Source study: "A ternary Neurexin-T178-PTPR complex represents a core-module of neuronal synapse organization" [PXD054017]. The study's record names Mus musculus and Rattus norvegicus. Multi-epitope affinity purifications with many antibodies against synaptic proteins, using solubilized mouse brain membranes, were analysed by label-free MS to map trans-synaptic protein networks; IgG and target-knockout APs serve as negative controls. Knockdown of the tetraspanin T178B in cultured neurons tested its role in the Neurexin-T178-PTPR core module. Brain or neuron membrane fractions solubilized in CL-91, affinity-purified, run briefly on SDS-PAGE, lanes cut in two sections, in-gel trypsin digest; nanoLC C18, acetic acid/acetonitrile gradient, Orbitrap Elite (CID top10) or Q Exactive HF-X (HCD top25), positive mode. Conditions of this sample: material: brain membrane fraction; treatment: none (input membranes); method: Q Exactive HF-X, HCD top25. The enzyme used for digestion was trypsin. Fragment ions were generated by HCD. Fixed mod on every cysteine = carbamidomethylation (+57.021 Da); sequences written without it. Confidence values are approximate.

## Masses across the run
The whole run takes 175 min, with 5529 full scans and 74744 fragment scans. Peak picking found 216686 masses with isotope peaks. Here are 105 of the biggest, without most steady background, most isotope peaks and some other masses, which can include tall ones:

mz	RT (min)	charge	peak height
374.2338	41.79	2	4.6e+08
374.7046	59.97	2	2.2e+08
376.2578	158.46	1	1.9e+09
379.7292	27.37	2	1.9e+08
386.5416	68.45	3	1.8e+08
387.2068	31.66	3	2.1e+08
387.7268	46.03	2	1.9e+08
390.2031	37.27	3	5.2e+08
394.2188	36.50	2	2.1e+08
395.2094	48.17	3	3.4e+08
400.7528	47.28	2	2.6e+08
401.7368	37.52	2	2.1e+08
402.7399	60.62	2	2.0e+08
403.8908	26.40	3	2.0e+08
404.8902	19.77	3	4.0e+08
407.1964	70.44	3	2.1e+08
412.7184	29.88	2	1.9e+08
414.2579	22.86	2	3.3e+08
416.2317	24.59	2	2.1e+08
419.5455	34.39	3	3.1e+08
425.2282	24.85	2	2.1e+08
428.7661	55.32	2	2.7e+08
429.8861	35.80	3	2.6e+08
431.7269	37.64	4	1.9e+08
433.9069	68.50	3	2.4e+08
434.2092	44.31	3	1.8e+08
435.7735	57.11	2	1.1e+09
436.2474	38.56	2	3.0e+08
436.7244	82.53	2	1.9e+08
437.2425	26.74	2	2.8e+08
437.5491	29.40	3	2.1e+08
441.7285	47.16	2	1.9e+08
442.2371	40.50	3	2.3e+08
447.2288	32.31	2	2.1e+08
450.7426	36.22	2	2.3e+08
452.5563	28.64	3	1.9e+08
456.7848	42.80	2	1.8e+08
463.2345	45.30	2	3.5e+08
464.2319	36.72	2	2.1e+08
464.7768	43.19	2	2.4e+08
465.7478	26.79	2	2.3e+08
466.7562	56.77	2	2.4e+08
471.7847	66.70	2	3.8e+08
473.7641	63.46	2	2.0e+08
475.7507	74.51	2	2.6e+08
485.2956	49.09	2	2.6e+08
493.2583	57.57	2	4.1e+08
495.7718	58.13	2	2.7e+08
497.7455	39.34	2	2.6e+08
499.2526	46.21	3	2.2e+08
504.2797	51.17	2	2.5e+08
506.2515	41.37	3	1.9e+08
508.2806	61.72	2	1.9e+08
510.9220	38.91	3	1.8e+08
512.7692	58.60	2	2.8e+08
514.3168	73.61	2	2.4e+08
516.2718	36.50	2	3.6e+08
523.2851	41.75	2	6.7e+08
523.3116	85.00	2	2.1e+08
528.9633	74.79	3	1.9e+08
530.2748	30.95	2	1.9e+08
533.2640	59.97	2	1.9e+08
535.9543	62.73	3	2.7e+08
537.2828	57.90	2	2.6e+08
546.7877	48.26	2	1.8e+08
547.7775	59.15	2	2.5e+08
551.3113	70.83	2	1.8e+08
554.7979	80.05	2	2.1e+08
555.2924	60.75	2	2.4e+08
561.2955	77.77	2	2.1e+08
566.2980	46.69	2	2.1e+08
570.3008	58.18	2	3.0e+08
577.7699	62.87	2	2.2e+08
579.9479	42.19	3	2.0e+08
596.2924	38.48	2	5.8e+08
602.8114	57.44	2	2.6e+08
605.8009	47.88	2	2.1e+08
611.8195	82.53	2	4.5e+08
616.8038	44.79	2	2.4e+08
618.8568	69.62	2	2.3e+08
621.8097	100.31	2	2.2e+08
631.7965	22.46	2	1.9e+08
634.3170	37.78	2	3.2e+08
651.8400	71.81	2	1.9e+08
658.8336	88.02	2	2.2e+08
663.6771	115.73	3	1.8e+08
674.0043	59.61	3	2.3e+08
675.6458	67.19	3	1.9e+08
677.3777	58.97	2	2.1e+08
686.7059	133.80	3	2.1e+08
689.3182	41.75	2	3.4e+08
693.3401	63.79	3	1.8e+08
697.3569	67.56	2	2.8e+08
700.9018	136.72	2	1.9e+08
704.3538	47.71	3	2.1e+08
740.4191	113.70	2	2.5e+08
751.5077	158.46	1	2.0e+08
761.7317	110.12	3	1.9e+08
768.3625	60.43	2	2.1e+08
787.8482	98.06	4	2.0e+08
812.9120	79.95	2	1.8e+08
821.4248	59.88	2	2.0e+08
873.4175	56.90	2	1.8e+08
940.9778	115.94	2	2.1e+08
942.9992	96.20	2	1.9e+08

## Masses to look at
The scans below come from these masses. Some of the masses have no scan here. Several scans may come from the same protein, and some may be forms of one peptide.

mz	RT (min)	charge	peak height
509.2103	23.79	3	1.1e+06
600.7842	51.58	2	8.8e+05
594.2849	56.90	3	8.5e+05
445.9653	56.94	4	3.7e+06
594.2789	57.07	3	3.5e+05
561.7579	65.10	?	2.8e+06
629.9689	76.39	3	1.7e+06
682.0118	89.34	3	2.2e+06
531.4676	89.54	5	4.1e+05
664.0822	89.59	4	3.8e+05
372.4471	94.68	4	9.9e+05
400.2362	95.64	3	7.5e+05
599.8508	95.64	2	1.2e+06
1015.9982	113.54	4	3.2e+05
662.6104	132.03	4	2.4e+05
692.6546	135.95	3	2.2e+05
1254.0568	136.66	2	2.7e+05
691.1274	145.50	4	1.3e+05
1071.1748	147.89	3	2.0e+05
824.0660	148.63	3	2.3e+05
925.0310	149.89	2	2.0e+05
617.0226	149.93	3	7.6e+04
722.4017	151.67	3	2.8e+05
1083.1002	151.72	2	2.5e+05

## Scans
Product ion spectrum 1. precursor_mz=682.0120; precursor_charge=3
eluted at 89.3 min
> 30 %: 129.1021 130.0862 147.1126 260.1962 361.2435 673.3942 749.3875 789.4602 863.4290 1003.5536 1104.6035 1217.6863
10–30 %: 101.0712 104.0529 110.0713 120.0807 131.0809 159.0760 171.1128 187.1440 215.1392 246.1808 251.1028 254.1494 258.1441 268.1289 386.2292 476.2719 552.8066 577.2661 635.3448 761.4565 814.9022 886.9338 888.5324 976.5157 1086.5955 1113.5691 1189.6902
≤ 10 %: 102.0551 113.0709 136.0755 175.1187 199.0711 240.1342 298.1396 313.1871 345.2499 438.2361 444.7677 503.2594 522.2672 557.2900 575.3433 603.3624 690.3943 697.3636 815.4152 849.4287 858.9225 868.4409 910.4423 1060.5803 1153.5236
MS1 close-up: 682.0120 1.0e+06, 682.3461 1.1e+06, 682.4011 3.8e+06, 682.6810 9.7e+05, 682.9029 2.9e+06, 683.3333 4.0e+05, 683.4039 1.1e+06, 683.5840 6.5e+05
Candidate: GTLGSMPSTVHIGQSMDVVK (99%)
Protein: Dedicator of cytokinesis protein 3 (Dock3, Q8CIQ7)
Matched peaks:
| m/z | ion |
|---|---|
| 101.0712 | imm Q |
| 104.0529 | imm M |
| 110.0713 | imm H |
| 129.1021 | y1-H2O |
| 130.0862 | y1-NH3 |
| 131.0809 | a2 |
| 147.1126 | y1 |
| 159.0760 | b2 |
| 240.1342 | int(LGS-H2O) |
| 246.1808 | y2 |
| 254.1494 | b3-H2O |
| 258.1441 | int(LGS) |
| 345.2499 | y3 |
| 522.2672 | int(PSTVH) |
| 557.2900 | y10++ |
| 635.3448 | int(PSTVHI) |
| 749.3875 | y14++ |
| 814.9022 | y15++ |
| 815.4152 | y15++ isotope |
| 849.4287 | y16-H2O++ |
| 863.4290 | y8 |
| 886.9338 | y17++ |
| 976.5157 | y9 |
| 1113.5691 | y10 |
Probable co-eluting peptide: RLGYISVVDTLK, 2+, precursor 682.40. Ions: y2 260.1962, y3 361.2435, y4 476.2719, y5 575.3433, b5 603.3624, b6 690.3943, b7 789.4602, b8 888.5324, b9 1003.5536, b10 1104.6035, b11 1217.6863

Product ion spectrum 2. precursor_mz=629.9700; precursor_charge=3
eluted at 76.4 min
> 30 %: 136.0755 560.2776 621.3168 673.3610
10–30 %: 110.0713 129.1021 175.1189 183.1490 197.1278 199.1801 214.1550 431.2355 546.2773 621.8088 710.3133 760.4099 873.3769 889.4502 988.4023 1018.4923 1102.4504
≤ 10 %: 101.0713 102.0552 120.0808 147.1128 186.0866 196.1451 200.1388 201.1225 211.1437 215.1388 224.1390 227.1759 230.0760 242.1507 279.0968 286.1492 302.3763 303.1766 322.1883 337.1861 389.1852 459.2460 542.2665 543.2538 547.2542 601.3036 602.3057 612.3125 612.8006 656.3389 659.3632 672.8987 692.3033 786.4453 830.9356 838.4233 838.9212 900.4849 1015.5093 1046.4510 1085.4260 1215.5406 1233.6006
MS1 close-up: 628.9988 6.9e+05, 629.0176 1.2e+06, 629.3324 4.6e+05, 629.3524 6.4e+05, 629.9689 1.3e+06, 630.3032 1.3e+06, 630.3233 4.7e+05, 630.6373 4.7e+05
Candidate: KMEASYYDNIIEQQR (99%)
Protein: Dedicator of cytokinesis protein 3 (Dock3, Q8CIQ7)
Matched peaks:
| m/z | ion |
|---|---|
| 101.0713 | imm Q |
| 102.0552 | imm E |
| 136.0755 | imm Y |
| 175.1189 | y1 |
| 199.1801 | int(II-CO) |
| 227.1759 | int(II) |
| 230.0760 | int(DN) |
| 279.0968 | int(YD) |
| 286.1492 | y2-NH3 |
| 303.1766 | y2 |
| 337.1861 | y5++ |
| 389.1852 | b3 |
| 431.2355 | y3 |
| 542.2665 | y4-H2O |
| 543.2538 | y4-NH3 |
| 547.2542 | b5 |
| 560.2776 | y4 |
| 656.3389 | y5-NH3 |
| 673.3610 | y5 |
| 692.3033 | b6-H2O |
| 710.3133 | b6 |
| 786.4453 | y6 |
| 873.3769 | b7 |
| 900.4849 | y7 |
| 988.4023 | b8 |
| 1015.5093 | y8 |
| 1085.4260 | b9-NH3 |
| 1102.4504 | b9 |
| 1215.5406 | b10 |
Probable co-eluting peptide: QIEETLSHFR, 2+, precursor 630.32. Ions: b2 242.1507, y2 322.1883, y3 459.2460, y4 546.2773, y5 659.3632, y6 760.4099, y7 889.4502, y8 1018.4923

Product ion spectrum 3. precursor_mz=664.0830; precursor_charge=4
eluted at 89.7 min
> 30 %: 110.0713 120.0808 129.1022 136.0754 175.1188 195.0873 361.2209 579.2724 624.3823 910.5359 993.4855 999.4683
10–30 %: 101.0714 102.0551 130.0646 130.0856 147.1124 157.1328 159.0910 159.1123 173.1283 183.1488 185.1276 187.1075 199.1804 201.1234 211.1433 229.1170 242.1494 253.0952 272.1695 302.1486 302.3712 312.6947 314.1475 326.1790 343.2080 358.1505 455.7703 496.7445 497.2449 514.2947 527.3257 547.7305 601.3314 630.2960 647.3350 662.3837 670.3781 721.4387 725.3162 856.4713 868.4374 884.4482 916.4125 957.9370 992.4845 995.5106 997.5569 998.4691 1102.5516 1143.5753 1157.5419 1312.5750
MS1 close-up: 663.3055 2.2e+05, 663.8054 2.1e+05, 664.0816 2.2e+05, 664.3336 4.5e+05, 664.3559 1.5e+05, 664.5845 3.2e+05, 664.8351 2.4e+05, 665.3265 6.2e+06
Candidate: GHYSLHFDAFHHPLGDTPPALPAR (90%)
Protein: Dedicator of cytokinesis protein 3 (Dock3, Q8CIQ7)
Matched peaks:
| m/z | ion |
|---|---|
| 110.0713 | imm H |
| 120.0808 | imm F |
| 136.0754 | imm Y |
| 157.1328 | int(AL-CO) |
| 173.1283 | int(SL-CO) |
| 175.1188 | y1 |
| 183.1488 | int(PL-CO) |
| 185.1276 | int(AL) |
| 195.0873 | b2 |
| 201.1234 | int(SL) |
| 211.1433 | int(PL) |
| 312.6947 | y6++ |
| 326.1790 | y3-NH3 |
| 343.2080 | y3 |
| 358.1505 | b3 |
| 361.2209 | y7++ |
| 527.3257 | y5 |
| 624.3823 | y6 |
| 721.4387 | y7 |
| 916.4125 | b16++ |
| 957.9370 | b17-H2O++ |
| 1312.5750 | b11 |

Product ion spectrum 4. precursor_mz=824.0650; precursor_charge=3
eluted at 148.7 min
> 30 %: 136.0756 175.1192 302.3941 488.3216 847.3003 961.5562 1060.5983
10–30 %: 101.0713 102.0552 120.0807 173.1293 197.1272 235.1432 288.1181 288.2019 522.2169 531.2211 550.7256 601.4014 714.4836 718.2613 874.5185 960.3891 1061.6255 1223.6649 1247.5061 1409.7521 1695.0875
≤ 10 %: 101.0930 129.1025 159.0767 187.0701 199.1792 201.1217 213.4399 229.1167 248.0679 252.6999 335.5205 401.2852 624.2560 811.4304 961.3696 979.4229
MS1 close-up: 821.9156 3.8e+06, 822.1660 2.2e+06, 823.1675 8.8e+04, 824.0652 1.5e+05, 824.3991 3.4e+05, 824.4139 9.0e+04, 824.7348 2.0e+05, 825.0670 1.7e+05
Candidate: CPQCTAEITGEYVSCLLSLLR (99%)
Protein: a variant or close relative of Dedicator of cytokinesis protein 3 (Dock3, Q8CIQ7)
Matched peaks:
| m/z | ion |
|---|---|
| 101.0713 | imm Q |
| 102.0552 | imm E |
| 136.0756 | imm Y |
| 159.0767 | int(TG) |
| 173.1293 | int(LS-CO) |
| 175.1192 | y1 |
| 187.0701 | int(GE) |
| 201.1217 | int(LS) |
| 248.0679 | int(SC) |
| 288.1181 | int(TGE) |
| 288.2019 | y2 |
| 401.2852 | y3 |
| 488.3216 | y4 |
| 601.4014 | y5 |
| 714.4836 | y6 |
| 718.2613 | b6 |
| 847.3003 | b7 |
| 874.5185 | y7 |
| 960.3891 | b8 |
| 961.5562 | y8 |
| 1060.5983 | y9 |
| 1223.6649 | y10 |
| 1247.5061 | b11 |
| 1409.7521 | y12 |

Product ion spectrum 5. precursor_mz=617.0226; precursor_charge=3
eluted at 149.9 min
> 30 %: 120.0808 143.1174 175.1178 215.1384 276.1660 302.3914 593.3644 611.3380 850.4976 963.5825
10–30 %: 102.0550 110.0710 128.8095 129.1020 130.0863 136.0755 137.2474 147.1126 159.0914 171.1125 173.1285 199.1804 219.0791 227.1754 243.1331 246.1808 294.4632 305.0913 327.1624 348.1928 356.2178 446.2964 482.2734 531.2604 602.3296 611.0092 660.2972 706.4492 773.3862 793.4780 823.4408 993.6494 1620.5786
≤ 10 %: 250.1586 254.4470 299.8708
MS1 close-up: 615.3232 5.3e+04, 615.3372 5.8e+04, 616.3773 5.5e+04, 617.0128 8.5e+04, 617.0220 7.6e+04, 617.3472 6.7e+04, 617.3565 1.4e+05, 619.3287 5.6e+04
Candidate: ELLICSGILGSIFSIVK (99%)
Protein: Dedicator of cytokinesis protein 3 (Dock3, Q8CIQ7)
Matched peaks:
| m/z | ion |
|---|---|
| 102.0550 | a1 |
| 120.0808 | imm F |
| 129.1020 | y1-H2O |
| 130.0863 | y1-NH3 |
| 143.1174 | int(GI-CO) |
| 147.1126 | y1 |
| 171.1125 | int(GI) |
| 199.1804 | int(LL-CO) |
| 215.1384 | a2 |
| 227.1754 | int(LL) |
| 243.1331 | b2 |
| 246.1808 | y2 |
| 305.0913 | int(CSG) |
| 348.1928 | int(SIF) |
| 356.2178 | b3 |
| 446.2964 | y4 |
| 593.3644 | y5 |
| 706.4492 | y6 |
| 773.3862 | b7 |
| 793.4780 | y7 |
| 850.4976 | y8 |
| 963.5825 | y9 |

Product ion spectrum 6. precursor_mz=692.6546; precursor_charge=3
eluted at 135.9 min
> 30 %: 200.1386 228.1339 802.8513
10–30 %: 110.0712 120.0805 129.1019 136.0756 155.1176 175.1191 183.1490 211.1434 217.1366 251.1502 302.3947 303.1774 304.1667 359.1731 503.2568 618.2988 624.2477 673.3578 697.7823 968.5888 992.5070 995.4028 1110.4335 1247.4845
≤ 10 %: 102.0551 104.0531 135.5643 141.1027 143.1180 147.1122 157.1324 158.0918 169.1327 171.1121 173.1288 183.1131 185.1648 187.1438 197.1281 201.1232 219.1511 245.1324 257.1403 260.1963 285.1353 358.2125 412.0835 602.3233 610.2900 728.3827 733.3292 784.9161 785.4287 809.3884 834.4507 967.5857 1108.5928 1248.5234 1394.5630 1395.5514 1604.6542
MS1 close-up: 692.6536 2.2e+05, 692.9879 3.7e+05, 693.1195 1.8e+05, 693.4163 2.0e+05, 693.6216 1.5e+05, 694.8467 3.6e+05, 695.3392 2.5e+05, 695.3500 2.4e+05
Candidate: NIMIPIFHDMMDWEQR (99%)
Protein: Dedicator of cytokinesis protein 3 (Dock3, Q8CIQ7)
Matched peaks:
| m/z | ion |
|---|---|
| 102.0551 | imm E |
| 104.0531 | imm M |
| 110.0712 | imm H |
| 120.0805 | imm F |
| 158.0918 | y1-NH3 |
| 175.1191 | y1 |
| 183.1490 | int(IP-CO) |
| 200.1386 | a2 |
| 211.1434 | int(IP) |
| 217.1366 | int(IM-CO) |
| 228.1339 | b2 |
| 245.1324 | int(IM) |
| 257.1403 | int(FH-CO) |
| 285.1353 | int(FH) |
| 303.1774 | y2 |
| 358.2125 | int(IMI) |
| 359.1731 | b3 |
| 610.2900 | int(PIFHD) |
| 618.2988 | y4 |
| 624.2477 | y9++ |
| 697.7823 | y10++ |
| 733.3292 | y5 |
| 802.8513 | y12++ |
| 995.4028 | y7 |
| 1110.4335 | y8 |
| 1247.4845 | y9 |
| 1394.5630 | y10 |
| 1395.5514 | y10 isotope |

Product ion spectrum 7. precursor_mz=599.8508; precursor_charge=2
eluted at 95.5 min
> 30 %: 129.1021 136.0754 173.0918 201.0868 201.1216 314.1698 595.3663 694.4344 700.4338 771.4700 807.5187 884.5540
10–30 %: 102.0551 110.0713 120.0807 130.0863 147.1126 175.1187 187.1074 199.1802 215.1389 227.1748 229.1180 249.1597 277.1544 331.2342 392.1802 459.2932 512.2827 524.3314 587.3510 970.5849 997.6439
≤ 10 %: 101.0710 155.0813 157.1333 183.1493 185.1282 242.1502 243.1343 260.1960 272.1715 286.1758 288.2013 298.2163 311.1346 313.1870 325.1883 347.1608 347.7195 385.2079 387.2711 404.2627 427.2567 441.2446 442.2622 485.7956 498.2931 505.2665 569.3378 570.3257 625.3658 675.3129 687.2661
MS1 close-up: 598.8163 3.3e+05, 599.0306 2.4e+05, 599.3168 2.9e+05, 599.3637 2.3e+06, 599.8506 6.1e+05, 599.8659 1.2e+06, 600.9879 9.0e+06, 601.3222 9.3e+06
Candidate: DLYIVAHVIR (99%)
Protein: Dedicator of cytokinesis protein 3 (Dock3, Q8CIQ7)
Matched peaks:
| m/z | ion |
|---|---|
| 110.0713 | imm H |
| 136.0754 | imm Y |
| 175.1187 | y1 |
| 201.1216 | a2 |
| 229.1180 | b2 |
| 288.2013 | y2 |
| 347.7195 | y6++ |
| 387.2711 | y3 |
| 392.1802 | b3 |
| 404.2627 | y7++ |
| 485.7956 | y8++ |
| 505.2665 | b4 |
| 524.3314 | y4 |
| 595.3663 | y5 |
| 694.4344 | y6 |
| 807.5187 | y7 |
| 970.5849 | y8 |
Probable co-eluting peptide: AEILALQQALK, 2+, precursor 599.36. Ions: y1 147.1126, b2 201.0868, y2 260.1960, b3 314.1698, y3 331.2342, b4 427.2567, y4 459.2932, b5 498.2931, y5 587.3510, y6 700.4338, y7 771.4700, y8 884.5540, y9 997.6439

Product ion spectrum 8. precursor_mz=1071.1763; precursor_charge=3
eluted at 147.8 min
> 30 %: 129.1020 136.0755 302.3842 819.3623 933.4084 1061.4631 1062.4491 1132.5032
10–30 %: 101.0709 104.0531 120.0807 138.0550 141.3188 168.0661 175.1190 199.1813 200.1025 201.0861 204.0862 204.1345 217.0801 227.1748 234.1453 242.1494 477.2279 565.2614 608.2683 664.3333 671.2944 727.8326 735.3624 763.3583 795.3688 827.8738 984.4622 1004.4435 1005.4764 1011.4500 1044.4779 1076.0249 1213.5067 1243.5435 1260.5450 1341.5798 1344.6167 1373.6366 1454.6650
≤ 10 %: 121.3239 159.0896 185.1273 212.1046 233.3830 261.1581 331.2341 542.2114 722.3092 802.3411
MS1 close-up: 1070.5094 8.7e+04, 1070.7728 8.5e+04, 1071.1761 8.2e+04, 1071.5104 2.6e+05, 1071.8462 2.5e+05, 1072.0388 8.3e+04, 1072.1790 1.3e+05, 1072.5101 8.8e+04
Candidate: KYSADVMSEMAQIAEALLQAGANPNMQDSK (99%)
Protein: Rabankyrin-5 (Ankfy1, Q810B6)
Matched peaks:
| m/z | ion |
|---|---|
| 101.0709 | imm Q |
| 104.0531 | imm M |
| 129.1020 | y1-H2O |
| 136.0755 | imm Y |
| 185.1273 | int(IA) |
| 199.1813 | int(LL-CO) |
| 200.1025 | int(AQ) |
| 201.0861 | int(AE) |
| 212.1046 | int(NP) |
| 217.0801 | int(SE) |
| 227.1748 | int(LL) |
| 234.1453 | y2 |
| 242.1494 | int(QI) |
| 477.2279 | y4 |
| 565.2614 | b5 |
| 608.2683 | y5 |
| 664.3333 | b6 |
| 671.2944 | b12++ |
| 722.3092 | y6 |
| 727.8326 | b13++ |
| 735.3624 | y14-NH3++ |
| 763.3583 | b14++ |
| 795.3688 | b7 |
| 802.3411 | y7-NH3 |
| 819.3623 | y7 |
| 827.8738 | b15++ |
| 933.4084 | y8 |
| 1004.4435 | y9 |
| 1011.4500 | b9 |
| 1061.4631 | y10 |
| 1062.4491 | y10 isotope |
| 1076.0249 | b20++ |
| 1132.5032 | y11 |
| 1213.5067 | b11 |
| 1243.5435 | y12-NH3 |
| 1260.5450 | y12 |
| 1341.5798 | b12 |
| 1373.6366 | y13 |
| 1454.6650 | b13 |

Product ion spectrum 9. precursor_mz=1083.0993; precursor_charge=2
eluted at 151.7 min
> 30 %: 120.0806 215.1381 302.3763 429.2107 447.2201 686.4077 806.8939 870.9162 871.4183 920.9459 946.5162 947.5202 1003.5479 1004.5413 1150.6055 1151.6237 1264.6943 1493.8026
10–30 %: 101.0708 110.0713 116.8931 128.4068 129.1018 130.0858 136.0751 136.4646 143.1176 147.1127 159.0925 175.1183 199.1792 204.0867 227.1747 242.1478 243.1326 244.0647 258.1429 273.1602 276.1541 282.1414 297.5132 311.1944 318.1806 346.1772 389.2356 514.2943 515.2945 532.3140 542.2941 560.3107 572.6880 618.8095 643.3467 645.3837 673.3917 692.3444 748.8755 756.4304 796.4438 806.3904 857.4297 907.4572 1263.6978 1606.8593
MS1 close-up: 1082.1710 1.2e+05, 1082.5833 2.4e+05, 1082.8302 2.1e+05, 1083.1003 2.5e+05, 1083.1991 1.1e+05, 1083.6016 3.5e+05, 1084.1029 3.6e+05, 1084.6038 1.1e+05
Candidate: ELFGLLTQLFGPYPSLLEK (99%)
Protein: Dedicator of cytokinesis protein 3 (Dock3, Q8CIQ7)
Matched peaks:
| m/z | ion |
|---|---|
| 101.0708 | imm Q |
| 120.0806 | imm F |
| 129.1018 | y1-H2O |
| 130.0858 | y1-NH3 |
| 136.0751 | imm Y |
| 147.1127 | y1 |
| 215.1381 | a2 |
| 243.1326 | b2 |
| 258.1429 | y2-H2O |
| 276.1541 | y2 |
| 318.1806 | int(LFG) |
| 389.2356 | y3 |
| 429.2107 | b4-H2O |
| 447.2201 | b4 |
| 532.3140 | a5 |
| 542.2941 | b5-H2O |
| 560.3107 | b5 |
| 673.3917 | b6 |
| 686.4077 | y6 |
| 756.4304 | b7-H2O |
| 946.5162 | y8 |
| 947.5202 | y8 isotope |
| 1003.5479 | y9 |
| 1004.5413 | y9 isotope |
| 1150.6055 | y10 |
| 1151.6237 | y10 isotope |
| 1263.6978 | y11 |

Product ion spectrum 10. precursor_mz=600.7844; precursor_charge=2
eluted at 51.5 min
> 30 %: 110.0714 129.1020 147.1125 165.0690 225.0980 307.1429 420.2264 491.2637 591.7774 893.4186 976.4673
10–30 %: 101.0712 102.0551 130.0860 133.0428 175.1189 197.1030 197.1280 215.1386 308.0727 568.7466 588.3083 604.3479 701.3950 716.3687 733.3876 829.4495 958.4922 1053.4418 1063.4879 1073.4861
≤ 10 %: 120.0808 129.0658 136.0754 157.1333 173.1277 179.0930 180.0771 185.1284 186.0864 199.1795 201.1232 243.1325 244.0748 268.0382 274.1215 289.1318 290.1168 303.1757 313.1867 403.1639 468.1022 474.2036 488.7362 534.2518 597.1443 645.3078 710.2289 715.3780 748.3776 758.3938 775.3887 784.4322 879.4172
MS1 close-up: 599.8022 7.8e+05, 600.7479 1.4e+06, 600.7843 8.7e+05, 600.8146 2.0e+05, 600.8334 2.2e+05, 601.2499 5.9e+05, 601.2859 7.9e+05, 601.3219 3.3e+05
Candidate: HSPMNLMGTGR (99%)
Protein: Dedicator of cytokinesis protein 3 (Dock3, Q8CIQ7)
Matched peaks:
| m/z | ion |
|---|---|
| 110.0714 | imm H |
| 175.1189 | y1 |
| 197.1030 | a2 |
| 225.0980 | b2 |
| 290.1168 | int(MGT) |
| 488.7362 | y9++ |
| 591.7774 | p-H2O++ |
| 748.3776 | y7 |
| 879.4172 | y8 |
| 976.4673 | y9 |
Probable co-eluting peptide: M[Oxidation]CCELALCK, 2+, precursor 600.75. Ions: y1 147.1125, y2 307.1429, b2 308.0727, y3 420.2264, b3 468.1022, y4 491.2637, b4 597.1443, y5 604.3479, b5 710.2289, y6 733.3876, y7 893.4186, y8 1053.4418

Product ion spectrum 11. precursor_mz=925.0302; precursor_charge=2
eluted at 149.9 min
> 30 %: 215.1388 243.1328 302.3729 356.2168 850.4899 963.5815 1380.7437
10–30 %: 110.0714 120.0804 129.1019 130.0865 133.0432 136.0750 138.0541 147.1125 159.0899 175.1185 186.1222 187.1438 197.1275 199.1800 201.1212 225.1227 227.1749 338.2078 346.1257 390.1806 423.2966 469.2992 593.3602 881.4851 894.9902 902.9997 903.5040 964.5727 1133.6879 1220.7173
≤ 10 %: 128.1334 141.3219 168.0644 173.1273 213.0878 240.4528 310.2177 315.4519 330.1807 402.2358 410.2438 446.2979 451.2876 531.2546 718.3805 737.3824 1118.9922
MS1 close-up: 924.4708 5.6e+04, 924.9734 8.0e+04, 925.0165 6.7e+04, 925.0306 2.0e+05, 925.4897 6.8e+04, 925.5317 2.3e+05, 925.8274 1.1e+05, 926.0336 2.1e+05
The same neutral mass as scan 5, at another charge and at about the same time. Recurring here: scan 5's b2, b3, y1, y4, y5, y8 and y9.
Candidate: ELLICSGILGSIFSIVK (99%)
Protein: Dedicator of cytokinesis protein 3 (Dock3, Q8CIQ7)
Matched peaks:
| m/z | ion |
|---|---|
| 120.0804 | imm F |
| 129.1019 | y1-H2O |
| 130.0865 | y1-NH3 |
| 133.0432 | imm C(cam) |
| 147.1125 | y1 |
| 173.1273 | int(SI-CO) |
| 199.1800 | int(LL-CO) |
| 201.1212 | int(SI) |
| 215.1388 | a2 |
| 225.1227 | b2-H2O |
| 227.1749 | int(LL) |
| 243.1328 | b2 |
| 338.2078 | b3-H2O |
| 356.2168 | b3 |
| 446.2979 | y4 |
| 451.2876 | b4-H2O |
| 469.2992 | b4 |
| 593.3602 | y5 |
| 850.4899 | y8 |
| 963.5815 | y9 |
| 964.5727 | y9 isotope |
| 1133.6879 | y11 |
| 1220.7173 | y12 |
| 1380.7437 | y13 |

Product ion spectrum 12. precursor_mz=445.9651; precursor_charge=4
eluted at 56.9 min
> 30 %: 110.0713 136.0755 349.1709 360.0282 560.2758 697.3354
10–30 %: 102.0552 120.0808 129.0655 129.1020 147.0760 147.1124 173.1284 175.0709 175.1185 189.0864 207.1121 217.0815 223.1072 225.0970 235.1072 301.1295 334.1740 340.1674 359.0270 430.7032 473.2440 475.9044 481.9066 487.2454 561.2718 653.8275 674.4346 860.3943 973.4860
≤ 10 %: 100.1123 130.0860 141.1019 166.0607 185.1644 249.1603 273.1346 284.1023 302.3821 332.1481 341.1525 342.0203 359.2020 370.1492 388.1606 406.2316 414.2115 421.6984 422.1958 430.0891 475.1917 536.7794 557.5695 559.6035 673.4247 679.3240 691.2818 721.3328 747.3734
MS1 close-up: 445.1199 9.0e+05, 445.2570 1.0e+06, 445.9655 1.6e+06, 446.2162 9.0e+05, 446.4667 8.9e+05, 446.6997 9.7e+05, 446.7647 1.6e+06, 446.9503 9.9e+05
Candidate: SSYHSFVLYHSNSPR (99%)
Protein: Dedicator of cytokinesis protein 3 (Dock3, Q8CIQ7)
Matched peaks:
| m/z | ion |
|---|---|
| 110.0713 | imm H |
| 120.0808 | imm F |
| 136.0755 | imm Y |
| 147.0760 | a2 |
| 175.0709 | b2 |
| 175.1185 | y1 |
| 207.1121 | int(SF-CO) |
| 225.0970 | int(HS) |
| 235.1072 | int(SF) |
| 273.1346 | int(YH-CO) |
| 301.1295 | int(YH) |
| 334.1740 | int(SFV) |
| 340.1674 | y6-H2O++ |
| 349.1709 | y6++ |
| 359.2020 | y3 |
| 370.1492 | int(SYH-H2O) |
| 388.1606 | int(SYH) |
| 414.2115 | int(LYH) |
| 421.6984 | y7-H2O++ |
| 422.1958 | y7-H2O++ isotope |
| 430.7032 | y7++ |
| 473.2440 | y4 |
| 475.1917 | b4 |
| 481.9066 | y12+++ |
| 487.2454 | y8++ |
| 536.7794 | y9++ |
| 560.2758 | y5 |
| 561.2718 | y5 isotope |
| 653.8275 | y11++ |
| 679.3240 | y6-H2O |
| 691.2818 | b6-H2O |
| 697.3354 | y6 |
| 860.3943 | y7 |
| 973.4860 | y8 |

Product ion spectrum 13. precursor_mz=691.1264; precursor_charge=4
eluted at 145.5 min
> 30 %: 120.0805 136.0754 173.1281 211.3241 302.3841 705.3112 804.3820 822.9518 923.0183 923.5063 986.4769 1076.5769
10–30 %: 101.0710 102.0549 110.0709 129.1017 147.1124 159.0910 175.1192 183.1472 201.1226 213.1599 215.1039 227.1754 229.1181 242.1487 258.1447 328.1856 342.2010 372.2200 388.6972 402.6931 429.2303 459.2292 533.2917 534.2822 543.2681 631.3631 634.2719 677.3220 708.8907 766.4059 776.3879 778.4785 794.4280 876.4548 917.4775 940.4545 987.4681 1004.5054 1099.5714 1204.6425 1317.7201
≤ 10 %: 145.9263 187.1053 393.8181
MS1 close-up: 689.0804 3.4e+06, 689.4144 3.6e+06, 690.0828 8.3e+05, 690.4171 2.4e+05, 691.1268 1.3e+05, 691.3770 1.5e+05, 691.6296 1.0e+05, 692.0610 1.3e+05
Candidate: RPYGCAVLSILDVLQSLTELKEEK (99%)
Protein: Dedicator of cytokinesis protein 3 (Dock3, Q8CIQ7)
Matched peaks:
| m/z | ion |
|---|---|
| 101.0710 | imm Q |
| 102.0549 | imm E |
| 129.1017 | y1-H2O |
| 136.0754 | imm Y |
| 147.1124 | y1 |
| 173.1281 | int(LS-CO) |
| 187.1053 | int(DV-CO) |
| 201.1226 | int(LS) |
| 213.1599 | int(VL) |
| 215.1039 | int(DV) |
| 227.1754 | int(IL) |
| 229.1181 | b4-NH3++ |
| 242.1487 | int(LQ) |
| 258.1447 | y2-H2O |
| 328.1856 | int(LDV) |
| 342.2010 | int(ILD) |
| 402.6931 | b7++ |
| 429.2303 | int(SILD) |
| 459.2292 | b8++ |
| 533.2917 | y4 |
| 634.2719 | b5 |
| 677.3220 | a6 |
| 705.3112 | b6 |
| 708.8907 | y12++ |
| 766.4059 | y13++ |
| 776.3879 | a7 |
| 804.3820 | b7 |
| 822.9518 | y14++ |
| 876.4548 | y7 |
| 917.4775 | b8 |
| 923.0183 | y16++ |
| 923.5063 | y16++ isotope |
| 986.4769 | b9-H2O |
| 987.4681 | b9-NH3 |
| 1004.5054 | b9 |
| 1076.5769 | y9 |
| 1099.5714 | b10-H2O |
| 1204.6425 | y10 |
| 1317.7201 | y11 |

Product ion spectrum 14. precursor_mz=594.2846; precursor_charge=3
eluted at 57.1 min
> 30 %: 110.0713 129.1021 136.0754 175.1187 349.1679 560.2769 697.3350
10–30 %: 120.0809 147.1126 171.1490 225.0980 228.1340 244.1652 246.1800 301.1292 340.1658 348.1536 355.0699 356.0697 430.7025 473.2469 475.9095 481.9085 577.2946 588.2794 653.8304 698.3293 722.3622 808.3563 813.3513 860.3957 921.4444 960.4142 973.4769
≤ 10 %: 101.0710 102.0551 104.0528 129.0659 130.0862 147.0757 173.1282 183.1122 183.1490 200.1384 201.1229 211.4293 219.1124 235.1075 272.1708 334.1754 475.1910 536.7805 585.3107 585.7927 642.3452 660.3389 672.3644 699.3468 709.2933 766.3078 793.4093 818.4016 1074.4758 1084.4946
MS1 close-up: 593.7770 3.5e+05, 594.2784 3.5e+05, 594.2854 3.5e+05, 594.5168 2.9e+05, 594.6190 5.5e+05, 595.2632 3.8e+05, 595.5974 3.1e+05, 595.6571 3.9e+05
The same neutral mass as scan 12, at another charge and at about the same time. Recurring here: that scan's y6, y6++, y7, y7++, y8, y9++, y11++ and y12+++.
Candidate: SSYHSFVLYHSNSPR (99%)
Protein: Dedicator of cytokinesis protein 3 (Dock3, Q8CIQ7)
Matched peaks:
| m/z | ion |
|---|---|
| 110.0713 | imm H |
| 120.0809 | imm F |
| 136.0754 | imm Y |
| 147.0757 | a2 |
| 175.1187 | y1 |
| 225.0980 | int(HS) |
| 235.1075 | int(SF) |
| 272.1708 | y2 |
| 301.1292 | int(YH) |
| 334.1754 | int(SFV) |
| 340.1658 | y6-H2O++ |
| 349.1679 | y6++ |
| 430.7025 | y7++ |
| 473.2469 | y4 |
| 475.1910 | b4 |
| 481.9085 | y12+++ |
| 536.7805 | y9++ |
| 560.2769 | y5 |
| 588.2794 | p-H2O+++ |
| 653.8304 | y11++ |
| 697.3350 | y6 |
| 698.3293 | y6 isotope |
| 709.2933 | b6 |
| 722.3622 | y12++ |
| 808.3563 | b7 |
| 860.3957 | y7 |
| 921.4444 | b8 |
| 973.4769 | y8 |
| 1084.4946 | b9 |

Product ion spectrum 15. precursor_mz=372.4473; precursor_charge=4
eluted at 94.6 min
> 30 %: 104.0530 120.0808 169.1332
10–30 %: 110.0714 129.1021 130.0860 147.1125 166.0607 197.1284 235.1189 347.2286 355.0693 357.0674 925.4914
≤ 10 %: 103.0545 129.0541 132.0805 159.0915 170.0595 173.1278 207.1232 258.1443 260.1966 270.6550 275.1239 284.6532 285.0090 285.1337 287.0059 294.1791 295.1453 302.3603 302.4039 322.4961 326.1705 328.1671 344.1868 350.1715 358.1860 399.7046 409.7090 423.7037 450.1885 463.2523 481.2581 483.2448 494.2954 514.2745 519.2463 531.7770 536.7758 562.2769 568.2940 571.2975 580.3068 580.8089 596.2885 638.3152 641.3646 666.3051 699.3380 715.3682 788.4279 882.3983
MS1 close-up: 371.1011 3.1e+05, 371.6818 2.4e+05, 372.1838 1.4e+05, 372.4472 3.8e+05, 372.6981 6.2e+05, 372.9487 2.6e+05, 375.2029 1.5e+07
Candidate: MPVPHHFFFSLK (99%)
Protein: a variant or close relative of Dedicator of cytokinesis protein 3 (Dock3, Q8CIQ7)
Matched peaks:
| m/z | ion |
|---|---|
| 104.0530 | imm M |
| 110.0714 | imm H |
| 120.0808 | imm F |
| 129.1021 | y1-H2O |
| 130.0860 | y1-NH3 |
| 147.1125 | y1 |
| 169.1332 | int(PV-CO) |
| 197.1284 | int(PV) |
| 207.1232 | int(PH-CO) |
| 235.1189 | int(PH) |
| 260.1966 | y2 |
| 275.1239 | int(HH) |
| 285.1337 | int(HF) |
| 294.1791 | int(PVP) |
| 295.1453 | int(FF) |
| 328.1671 | b3 |
| 347.2286 | y3 |
| 350.1715 | b6++ |
| 423.7037 | b7++ |
| 463.2523 | y7++ |
| 494.2954 | y4 |
| 519.2463 | int(PHHF) |
| 531.7770 | y8++ |
| 562.2769 | b5 |
| 568.2940 | int(PVPHH) |
| 571.2975 | y9-H2O++ |
| 580.3068 | y9++ |
| 580.8089 | y9++ isotope |
| 641.3646 | y5 |
| 666.3051 | int(PHHFF) |
| 699.3380 | b6 |
| 715.3682 | int(PVPHHF) |
| 788.4279 | y6 |
| 925.4914 | y7 |

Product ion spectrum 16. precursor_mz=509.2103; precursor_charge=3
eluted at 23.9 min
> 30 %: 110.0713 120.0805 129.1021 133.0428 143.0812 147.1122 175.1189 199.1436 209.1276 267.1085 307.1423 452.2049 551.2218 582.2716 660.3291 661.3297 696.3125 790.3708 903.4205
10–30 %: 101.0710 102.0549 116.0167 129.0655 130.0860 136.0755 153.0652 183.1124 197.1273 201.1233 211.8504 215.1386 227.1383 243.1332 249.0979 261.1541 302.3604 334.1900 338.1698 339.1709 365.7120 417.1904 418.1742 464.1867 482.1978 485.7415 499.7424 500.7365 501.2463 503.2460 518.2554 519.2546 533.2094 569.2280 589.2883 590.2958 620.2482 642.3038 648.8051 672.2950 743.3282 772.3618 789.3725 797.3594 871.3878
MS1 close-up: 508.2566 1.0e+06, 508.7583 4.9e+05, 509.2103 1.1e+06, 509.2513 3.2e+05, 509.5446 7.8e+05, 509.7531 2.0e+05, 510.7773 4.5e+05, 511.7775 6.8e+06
Candidate: EHSAGSCTNFQCK (99%)
Protein: SPARC-like protein 1 (Sparcl1, P70663)
Matched peaks:
| m/z | ion |
|---|---|
| 101.0710 | imm Q |
| 102.0549 | a1 |
| 110.0713 | imm H |
| 120.0805 | imm F |
| 129.1021 | y1-H2O |
| 130.0860 | y1-NH3 |
| 133.0428 | imm C(cam) |
| 147.1122 | y1 |
| 249.0979 | b2-H2O |
| 267.1085 | b2 |
| 307.1423 | y2 |
| 417.1904 | y3-H2O |
| 418.1742 | y3-NH3 |
| 464.1867 | b5-H2O |
| 482.1978 | b5 |
| 551.2218 | y9++ |
| 569.2280 | b6 |
| 582.2716 | y4 |
| 696.3125 | y5 |
| 797.3594 | y6 |

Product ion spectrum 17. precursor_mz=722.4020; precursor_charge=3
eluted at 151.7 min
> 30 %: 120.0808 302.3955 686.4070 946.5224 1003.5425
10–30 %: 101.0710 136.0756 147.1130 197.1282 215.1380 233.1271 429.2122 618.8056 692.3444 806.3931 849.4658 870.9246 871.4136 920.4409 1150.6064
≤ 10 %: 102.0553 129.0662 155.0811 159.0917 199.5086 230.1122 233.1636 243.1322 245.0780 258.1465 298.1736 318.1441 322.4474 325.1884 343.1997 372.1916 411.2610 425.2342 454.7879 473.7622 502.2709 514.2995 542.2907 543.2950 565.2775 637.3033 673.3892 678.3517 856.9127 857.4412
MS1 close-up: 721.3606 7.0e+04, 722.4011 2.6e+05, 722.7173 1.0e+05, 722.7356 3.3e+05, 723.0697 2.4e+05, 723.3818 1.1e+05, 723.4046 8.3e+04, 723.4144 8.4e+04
Same neutral mass as scan 9, in a different charge state and at about the same time. Shared peaks include scan 9's b2, b6, y1, y6, y8, y9 and y10.
Candidate: ELFGLLTQLFGPYPSLLEK (90%)
Protein: Dedicator of cytokinesis protein 3 (Dock3, Q8CIQ7)
Matched peaks:
| m/z | ion |
|---|---|
| 101.0710 | imm Q |
| 102.0553 | a1 |
| 120.0808 | imm F |
| 136.0756 | imm Y |
| 147.1130 | y1 |
| 155.0811 | int(GP) |
| 215.1380 | a2 |
| 230.1122 | int(TQ) |
| 243.1322 | b2 |
| 258.1465 | y2-H2O |
| 298.1736 | int(PSL) |
| 318.1441 | int(GPY) |
| 325.1884 | int(LTQ-H2O) |
| 343.1997 | int(LTQ) |
| 372.1916 | b3-H2O |
| 411.2610 | int(PSLL) |
| 425.2342 | y7++ |
| 429.2122 | b4-H2O |
| 473.7622 | y8++ |
| 502.2709 | y9++ |
| 542.2907 | b5-H2O |
| 673.3892 | b6 |
| 686.4070 | y6 |
| 849.4658 | y7 |
| 946.5224 | y8 |
| 1003.5425 | y9 |
| 1150.6064 | y10 |

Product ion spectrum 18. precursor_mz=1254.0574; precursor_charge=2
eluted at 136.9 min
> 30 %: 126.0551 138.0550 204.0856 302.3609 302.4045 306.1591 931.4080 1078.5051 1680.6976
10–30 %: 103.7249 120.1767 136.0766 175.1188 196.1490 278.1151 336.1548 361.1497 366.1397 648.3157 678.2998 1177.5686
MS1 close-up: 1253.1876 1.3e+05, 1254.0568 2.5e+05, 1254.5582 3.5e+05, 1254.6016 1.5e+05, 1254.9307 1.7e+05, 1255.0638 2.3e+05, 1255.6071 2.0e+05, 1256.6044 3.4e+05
Candidate: SFTYNTIGEDSDVFFSLYDMR (90%)
Protein: Dedicator of cytokinesis protein 3 (Dock3, Q8CIQ7)
Matched peaks:
| m/z | ion |
|---|---|
| 136.0766 | imm Y |
| 175.1188 | y1 |
| 306.1591 | y2 |
| 336.1548 | b3 |
| 1078.5051 | y8 |
| 1177.5686 | y9 |

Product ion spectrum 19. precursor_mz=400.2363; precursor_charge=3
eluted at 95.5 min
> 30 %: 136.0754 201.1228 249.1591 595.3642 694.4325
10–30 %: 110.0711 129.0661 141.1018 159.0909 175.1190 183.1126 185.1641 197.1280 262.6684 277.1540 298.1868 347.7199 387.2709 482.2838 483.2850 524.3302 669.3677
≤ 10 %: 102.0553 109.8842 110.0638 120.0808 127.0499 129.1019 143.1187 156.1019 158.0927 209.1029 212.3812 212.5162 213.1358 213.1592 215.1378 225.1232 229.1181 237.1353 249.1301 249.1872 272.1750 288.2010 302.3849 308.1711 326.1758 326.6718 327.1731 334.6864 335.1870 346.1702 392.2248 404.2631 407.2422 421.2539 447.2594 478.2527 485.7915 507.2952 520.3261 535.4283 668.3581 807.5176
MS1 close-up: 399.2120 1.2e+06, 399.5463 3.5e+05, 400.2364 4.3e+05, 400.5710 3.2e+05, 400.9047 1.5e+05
Same neutral mass as scan 7, at another charge and at about the same time. The peaks in common include that scan's y3, y4, y5, y6, y6++, y7, y7++ and y8++.
Candidate: DLYIVAHVIR (99%)
Protein: Dedicator of cytokinesis protein 3 (Dock3, Q8CIQ7)
Matched peaks:
| m/z | ion |
|---|---|
| 110.0711 | imm H |
| 136.0754 | imm Y |
| 158.0927 | y1-NH3 |
| 175.1190 | y1 |
| 185.1641 | int(IV-CO) |
| 201.1228 | a2 |
| 209.1029 | int(AH) |
| 213.1592 | int(IV) |
| 229.1181 | b2 |
| 237.1353 | int(HV) |
| 249.1591 | int(LY-CO) |
| 262.6684 | y4++ |
| 277.1540 | int(LY) |
| 288.2010 | y2 |
| 298.1868 | y5++ |
| 308.1711 | int(VAH) |
| 347.7199 | y6++ |
| 387.2709 | y3 |
| 404.2631 | y7++ |
| 407.2422 | int(VAHV) |
| 421.2539 | int(IVAH) |
| 447.2594 | int(YIVA) |
| 485.7915 | y8++ |
| 524.3302 | y4 |
| 595.3642 | y5 |
| 694.4325 | y6 |
| 807.5176 | y7 |

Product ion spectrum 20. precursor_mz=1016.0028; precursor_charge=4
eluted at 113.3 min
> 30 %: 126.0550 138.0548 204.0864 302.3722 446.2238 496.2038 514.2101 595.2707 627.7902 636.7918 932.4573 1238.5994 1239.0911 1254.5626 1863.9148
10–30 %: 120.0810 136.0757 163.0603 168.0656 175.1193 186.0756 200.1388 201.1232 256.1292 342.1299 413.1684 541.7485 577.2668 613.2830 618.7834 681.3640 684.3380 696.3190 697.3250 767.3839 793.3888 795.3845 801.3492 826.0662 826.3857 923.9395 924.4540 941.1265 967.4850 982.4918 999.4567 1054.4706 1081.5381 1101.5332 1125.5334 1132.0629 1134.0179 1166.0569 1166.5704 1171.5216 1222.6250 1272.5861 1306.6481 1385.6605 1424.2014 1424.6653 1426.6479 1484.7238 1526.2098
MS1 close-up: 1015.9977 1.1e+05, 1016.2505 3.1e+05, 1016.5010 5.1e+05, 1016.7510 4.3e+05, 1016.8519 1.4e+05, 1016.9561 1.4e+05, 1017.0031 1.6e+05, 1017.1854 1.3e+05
Candidate: FLSDHSNPTTATLVTPEDATVPIAGVEATADIENHPSDK (90%)
Protein: SPARC-like protein 1 (Sparcl1, P70663)
Matched peaks:
| m/z | ion |
|---|---|
| 120.0810 | imm F |
| 201.1232 | int(LS) |
| 342.1299 | int(PED) |
| 413.1684 | int(PEDA) |
| 446.2238 | y4 |
| 514.2101 | int(PEDAT) |
| 541.7485 | b10-H2O++ |
| 577.2668 | b11-H2O++ |
| 613.2830 | int(PEDATV) |
| 627.7902 | b12-H2O++ |
| 636.7918 | b12++ |
| 684.3380 | b13-H2O++ |
| 697.3250 | y6 |
| 793.3888 | b15++ |
| 801.3492 | b7 |
| 826.0662 | y24+++ |
| 826.3857 | y7 |
| 923.9395 | y18-NH3++ |
| 924.4540 | y18-NH3++ isotope |
| 932.4573 | y18++ |
| 999.4567 | b9 |
| 1054.4706 | y9 |
| 1125.5334 | y10 |
| 1171.5216 | b11 |
| 1238.5994 | y24++ |
| 1239.0911 | y24++ isotope |
| 1254.5626 | b12-H2O |
| 1272.5861 | b12 |
| 1385.6605 | b13 |
| 1426.6479 | y13 |
| 1484.7238 | b14 |
| 1863.9148 | y18 |

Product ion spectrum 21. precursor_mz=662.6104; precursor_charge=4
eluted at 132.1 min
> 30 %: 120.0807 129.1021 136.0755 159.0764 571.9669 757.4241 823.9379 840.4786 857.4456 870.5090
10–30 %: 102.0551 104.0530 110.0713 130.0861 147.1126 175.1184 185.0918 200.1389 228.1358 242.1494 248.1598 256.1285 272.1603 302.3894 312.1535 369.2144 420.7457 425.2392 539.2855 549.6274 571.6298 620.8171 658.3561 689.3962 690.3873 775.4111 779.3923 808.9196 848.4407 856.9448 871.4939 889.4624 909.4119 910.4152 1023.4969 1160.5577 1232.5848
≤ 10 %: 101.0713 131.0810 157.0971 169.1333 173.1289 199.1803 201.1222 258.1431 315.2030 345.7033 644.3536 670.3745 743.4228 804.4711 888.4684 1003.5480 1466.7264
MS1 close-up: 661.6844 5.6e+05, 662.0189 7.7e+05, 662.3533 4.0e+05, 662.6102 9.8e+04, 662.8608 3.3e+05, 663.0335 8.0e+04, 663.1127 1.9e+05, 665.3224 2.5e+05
Candidate: KLGFPDVIMPGDIRNDLYLTLEK (90%)
Protein: Dedicator of cytokinesis protein 3 (Dock3, Q8CIQ7)
Matched peaks:
| m/z | ion |
|---|---|
| 102.0551 | imm E |
| 104.0530 | imm M |
| 120.0807 | imm F |
| 129.1021 | y1-H2O |
| 130.0861 | y1-NH3 |
| 136.0755 | imm Y |
| 147.1126 | y1 |
| 258.1431 | y2-H2O |
| 312.1535 | int(PDV) |
| 425.2392 | int(PDVI) |
| 539.2855 | int(PGDIR) |
| 549.6274 | y14+++ |
| 658.3561 | b6 |
| 689.3962 | y11++ |
| 757.4241 | b7 |
| 775.4111 | y13++ |
| 823.9379 | y14++ |
| 870.5090 | b8 |
| 889.4624 | y15++ |

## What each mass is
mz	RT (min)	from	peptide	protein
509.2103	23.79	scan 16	EHSAGSCTNFQCK	Sparcl1
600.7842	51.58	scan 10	HSPMNLMGTGR	Dock3
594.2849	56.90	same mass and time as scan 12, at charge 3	SSYHSFVLYHSNSPR	Dock3
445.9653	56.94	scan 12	SSYHSFVLYHSNSPR	Dock3
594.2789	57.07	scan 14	SSYHSFVLYHSNSPR	Dock3
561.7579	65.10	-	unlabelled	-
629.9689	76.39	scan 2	KMEASYYDNIIEQQR	Dock3
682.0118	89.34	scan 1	GTLGSMPSTVHIGQSMDVVK	Dock3
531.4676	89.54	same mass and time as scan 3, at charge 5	GHYSLHFDAFHHPLGDTPPALPAR	Dock3
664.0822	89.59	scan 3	GHYSLHFDAFHHPLGDTPPALPAR	Dock3
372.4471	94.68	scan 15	MPVPHHFFFSLK	a variant or close relative of Dock3
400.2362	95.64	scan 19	DLYIVAHVIR	Dock3
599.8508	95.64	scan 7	DLYIVAHVIR	Dock3
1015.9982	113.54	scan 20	FLSDHSNPTTATLVTPEDATVPIAGVEATADIENHPSDK	Sparcl1
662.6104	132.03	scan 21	KLGFPDVIMPGDIRNDLYLTLEK	Dock3
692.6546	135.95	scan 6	NIMIPIFHDMMDWEQR	Dock3
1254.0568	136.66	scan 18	SFTYNTIGEDSDVFFSLYDMR	Dock3
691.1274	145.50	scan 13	RPYGCAVLSILDVLQSLTELKEEK	Dock3
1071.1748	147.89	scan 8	KYSADVMSEMAQIAEALLQAGANPNMQDSK	Ankfy1
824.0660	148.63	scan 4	CPQCTAEITGEYVSCLLSLLR	a variant or close relative of Dock3
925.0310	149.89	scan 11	ELLICSGILGSIFSIVK	Dock3
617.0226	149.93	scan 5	ELLICSGILGSIFSIVK	Dock3
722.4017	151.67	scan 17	ELFGLLTQLFGPYPSLLEK	Dock3
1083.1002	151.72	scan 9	ELFGLLTQLFGPYPSLLEK	Dock3

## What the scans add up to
- Scans 1, 2, 3, 4, 5, 6, 7, 9, 10, 11, 12, 13, 14, 15, 17, 18, 19 and 21: 14 peptides of Dedicator of cytokinesis protein 3 (Dock3, Q8CIQ7) or of its close relatives.
- Scans 16 and 20: 2 peptides of SPARC-like protein 1 (Sparcl1, P70663). These scans cover residues 23-61 and 413-425 of its 650 residues.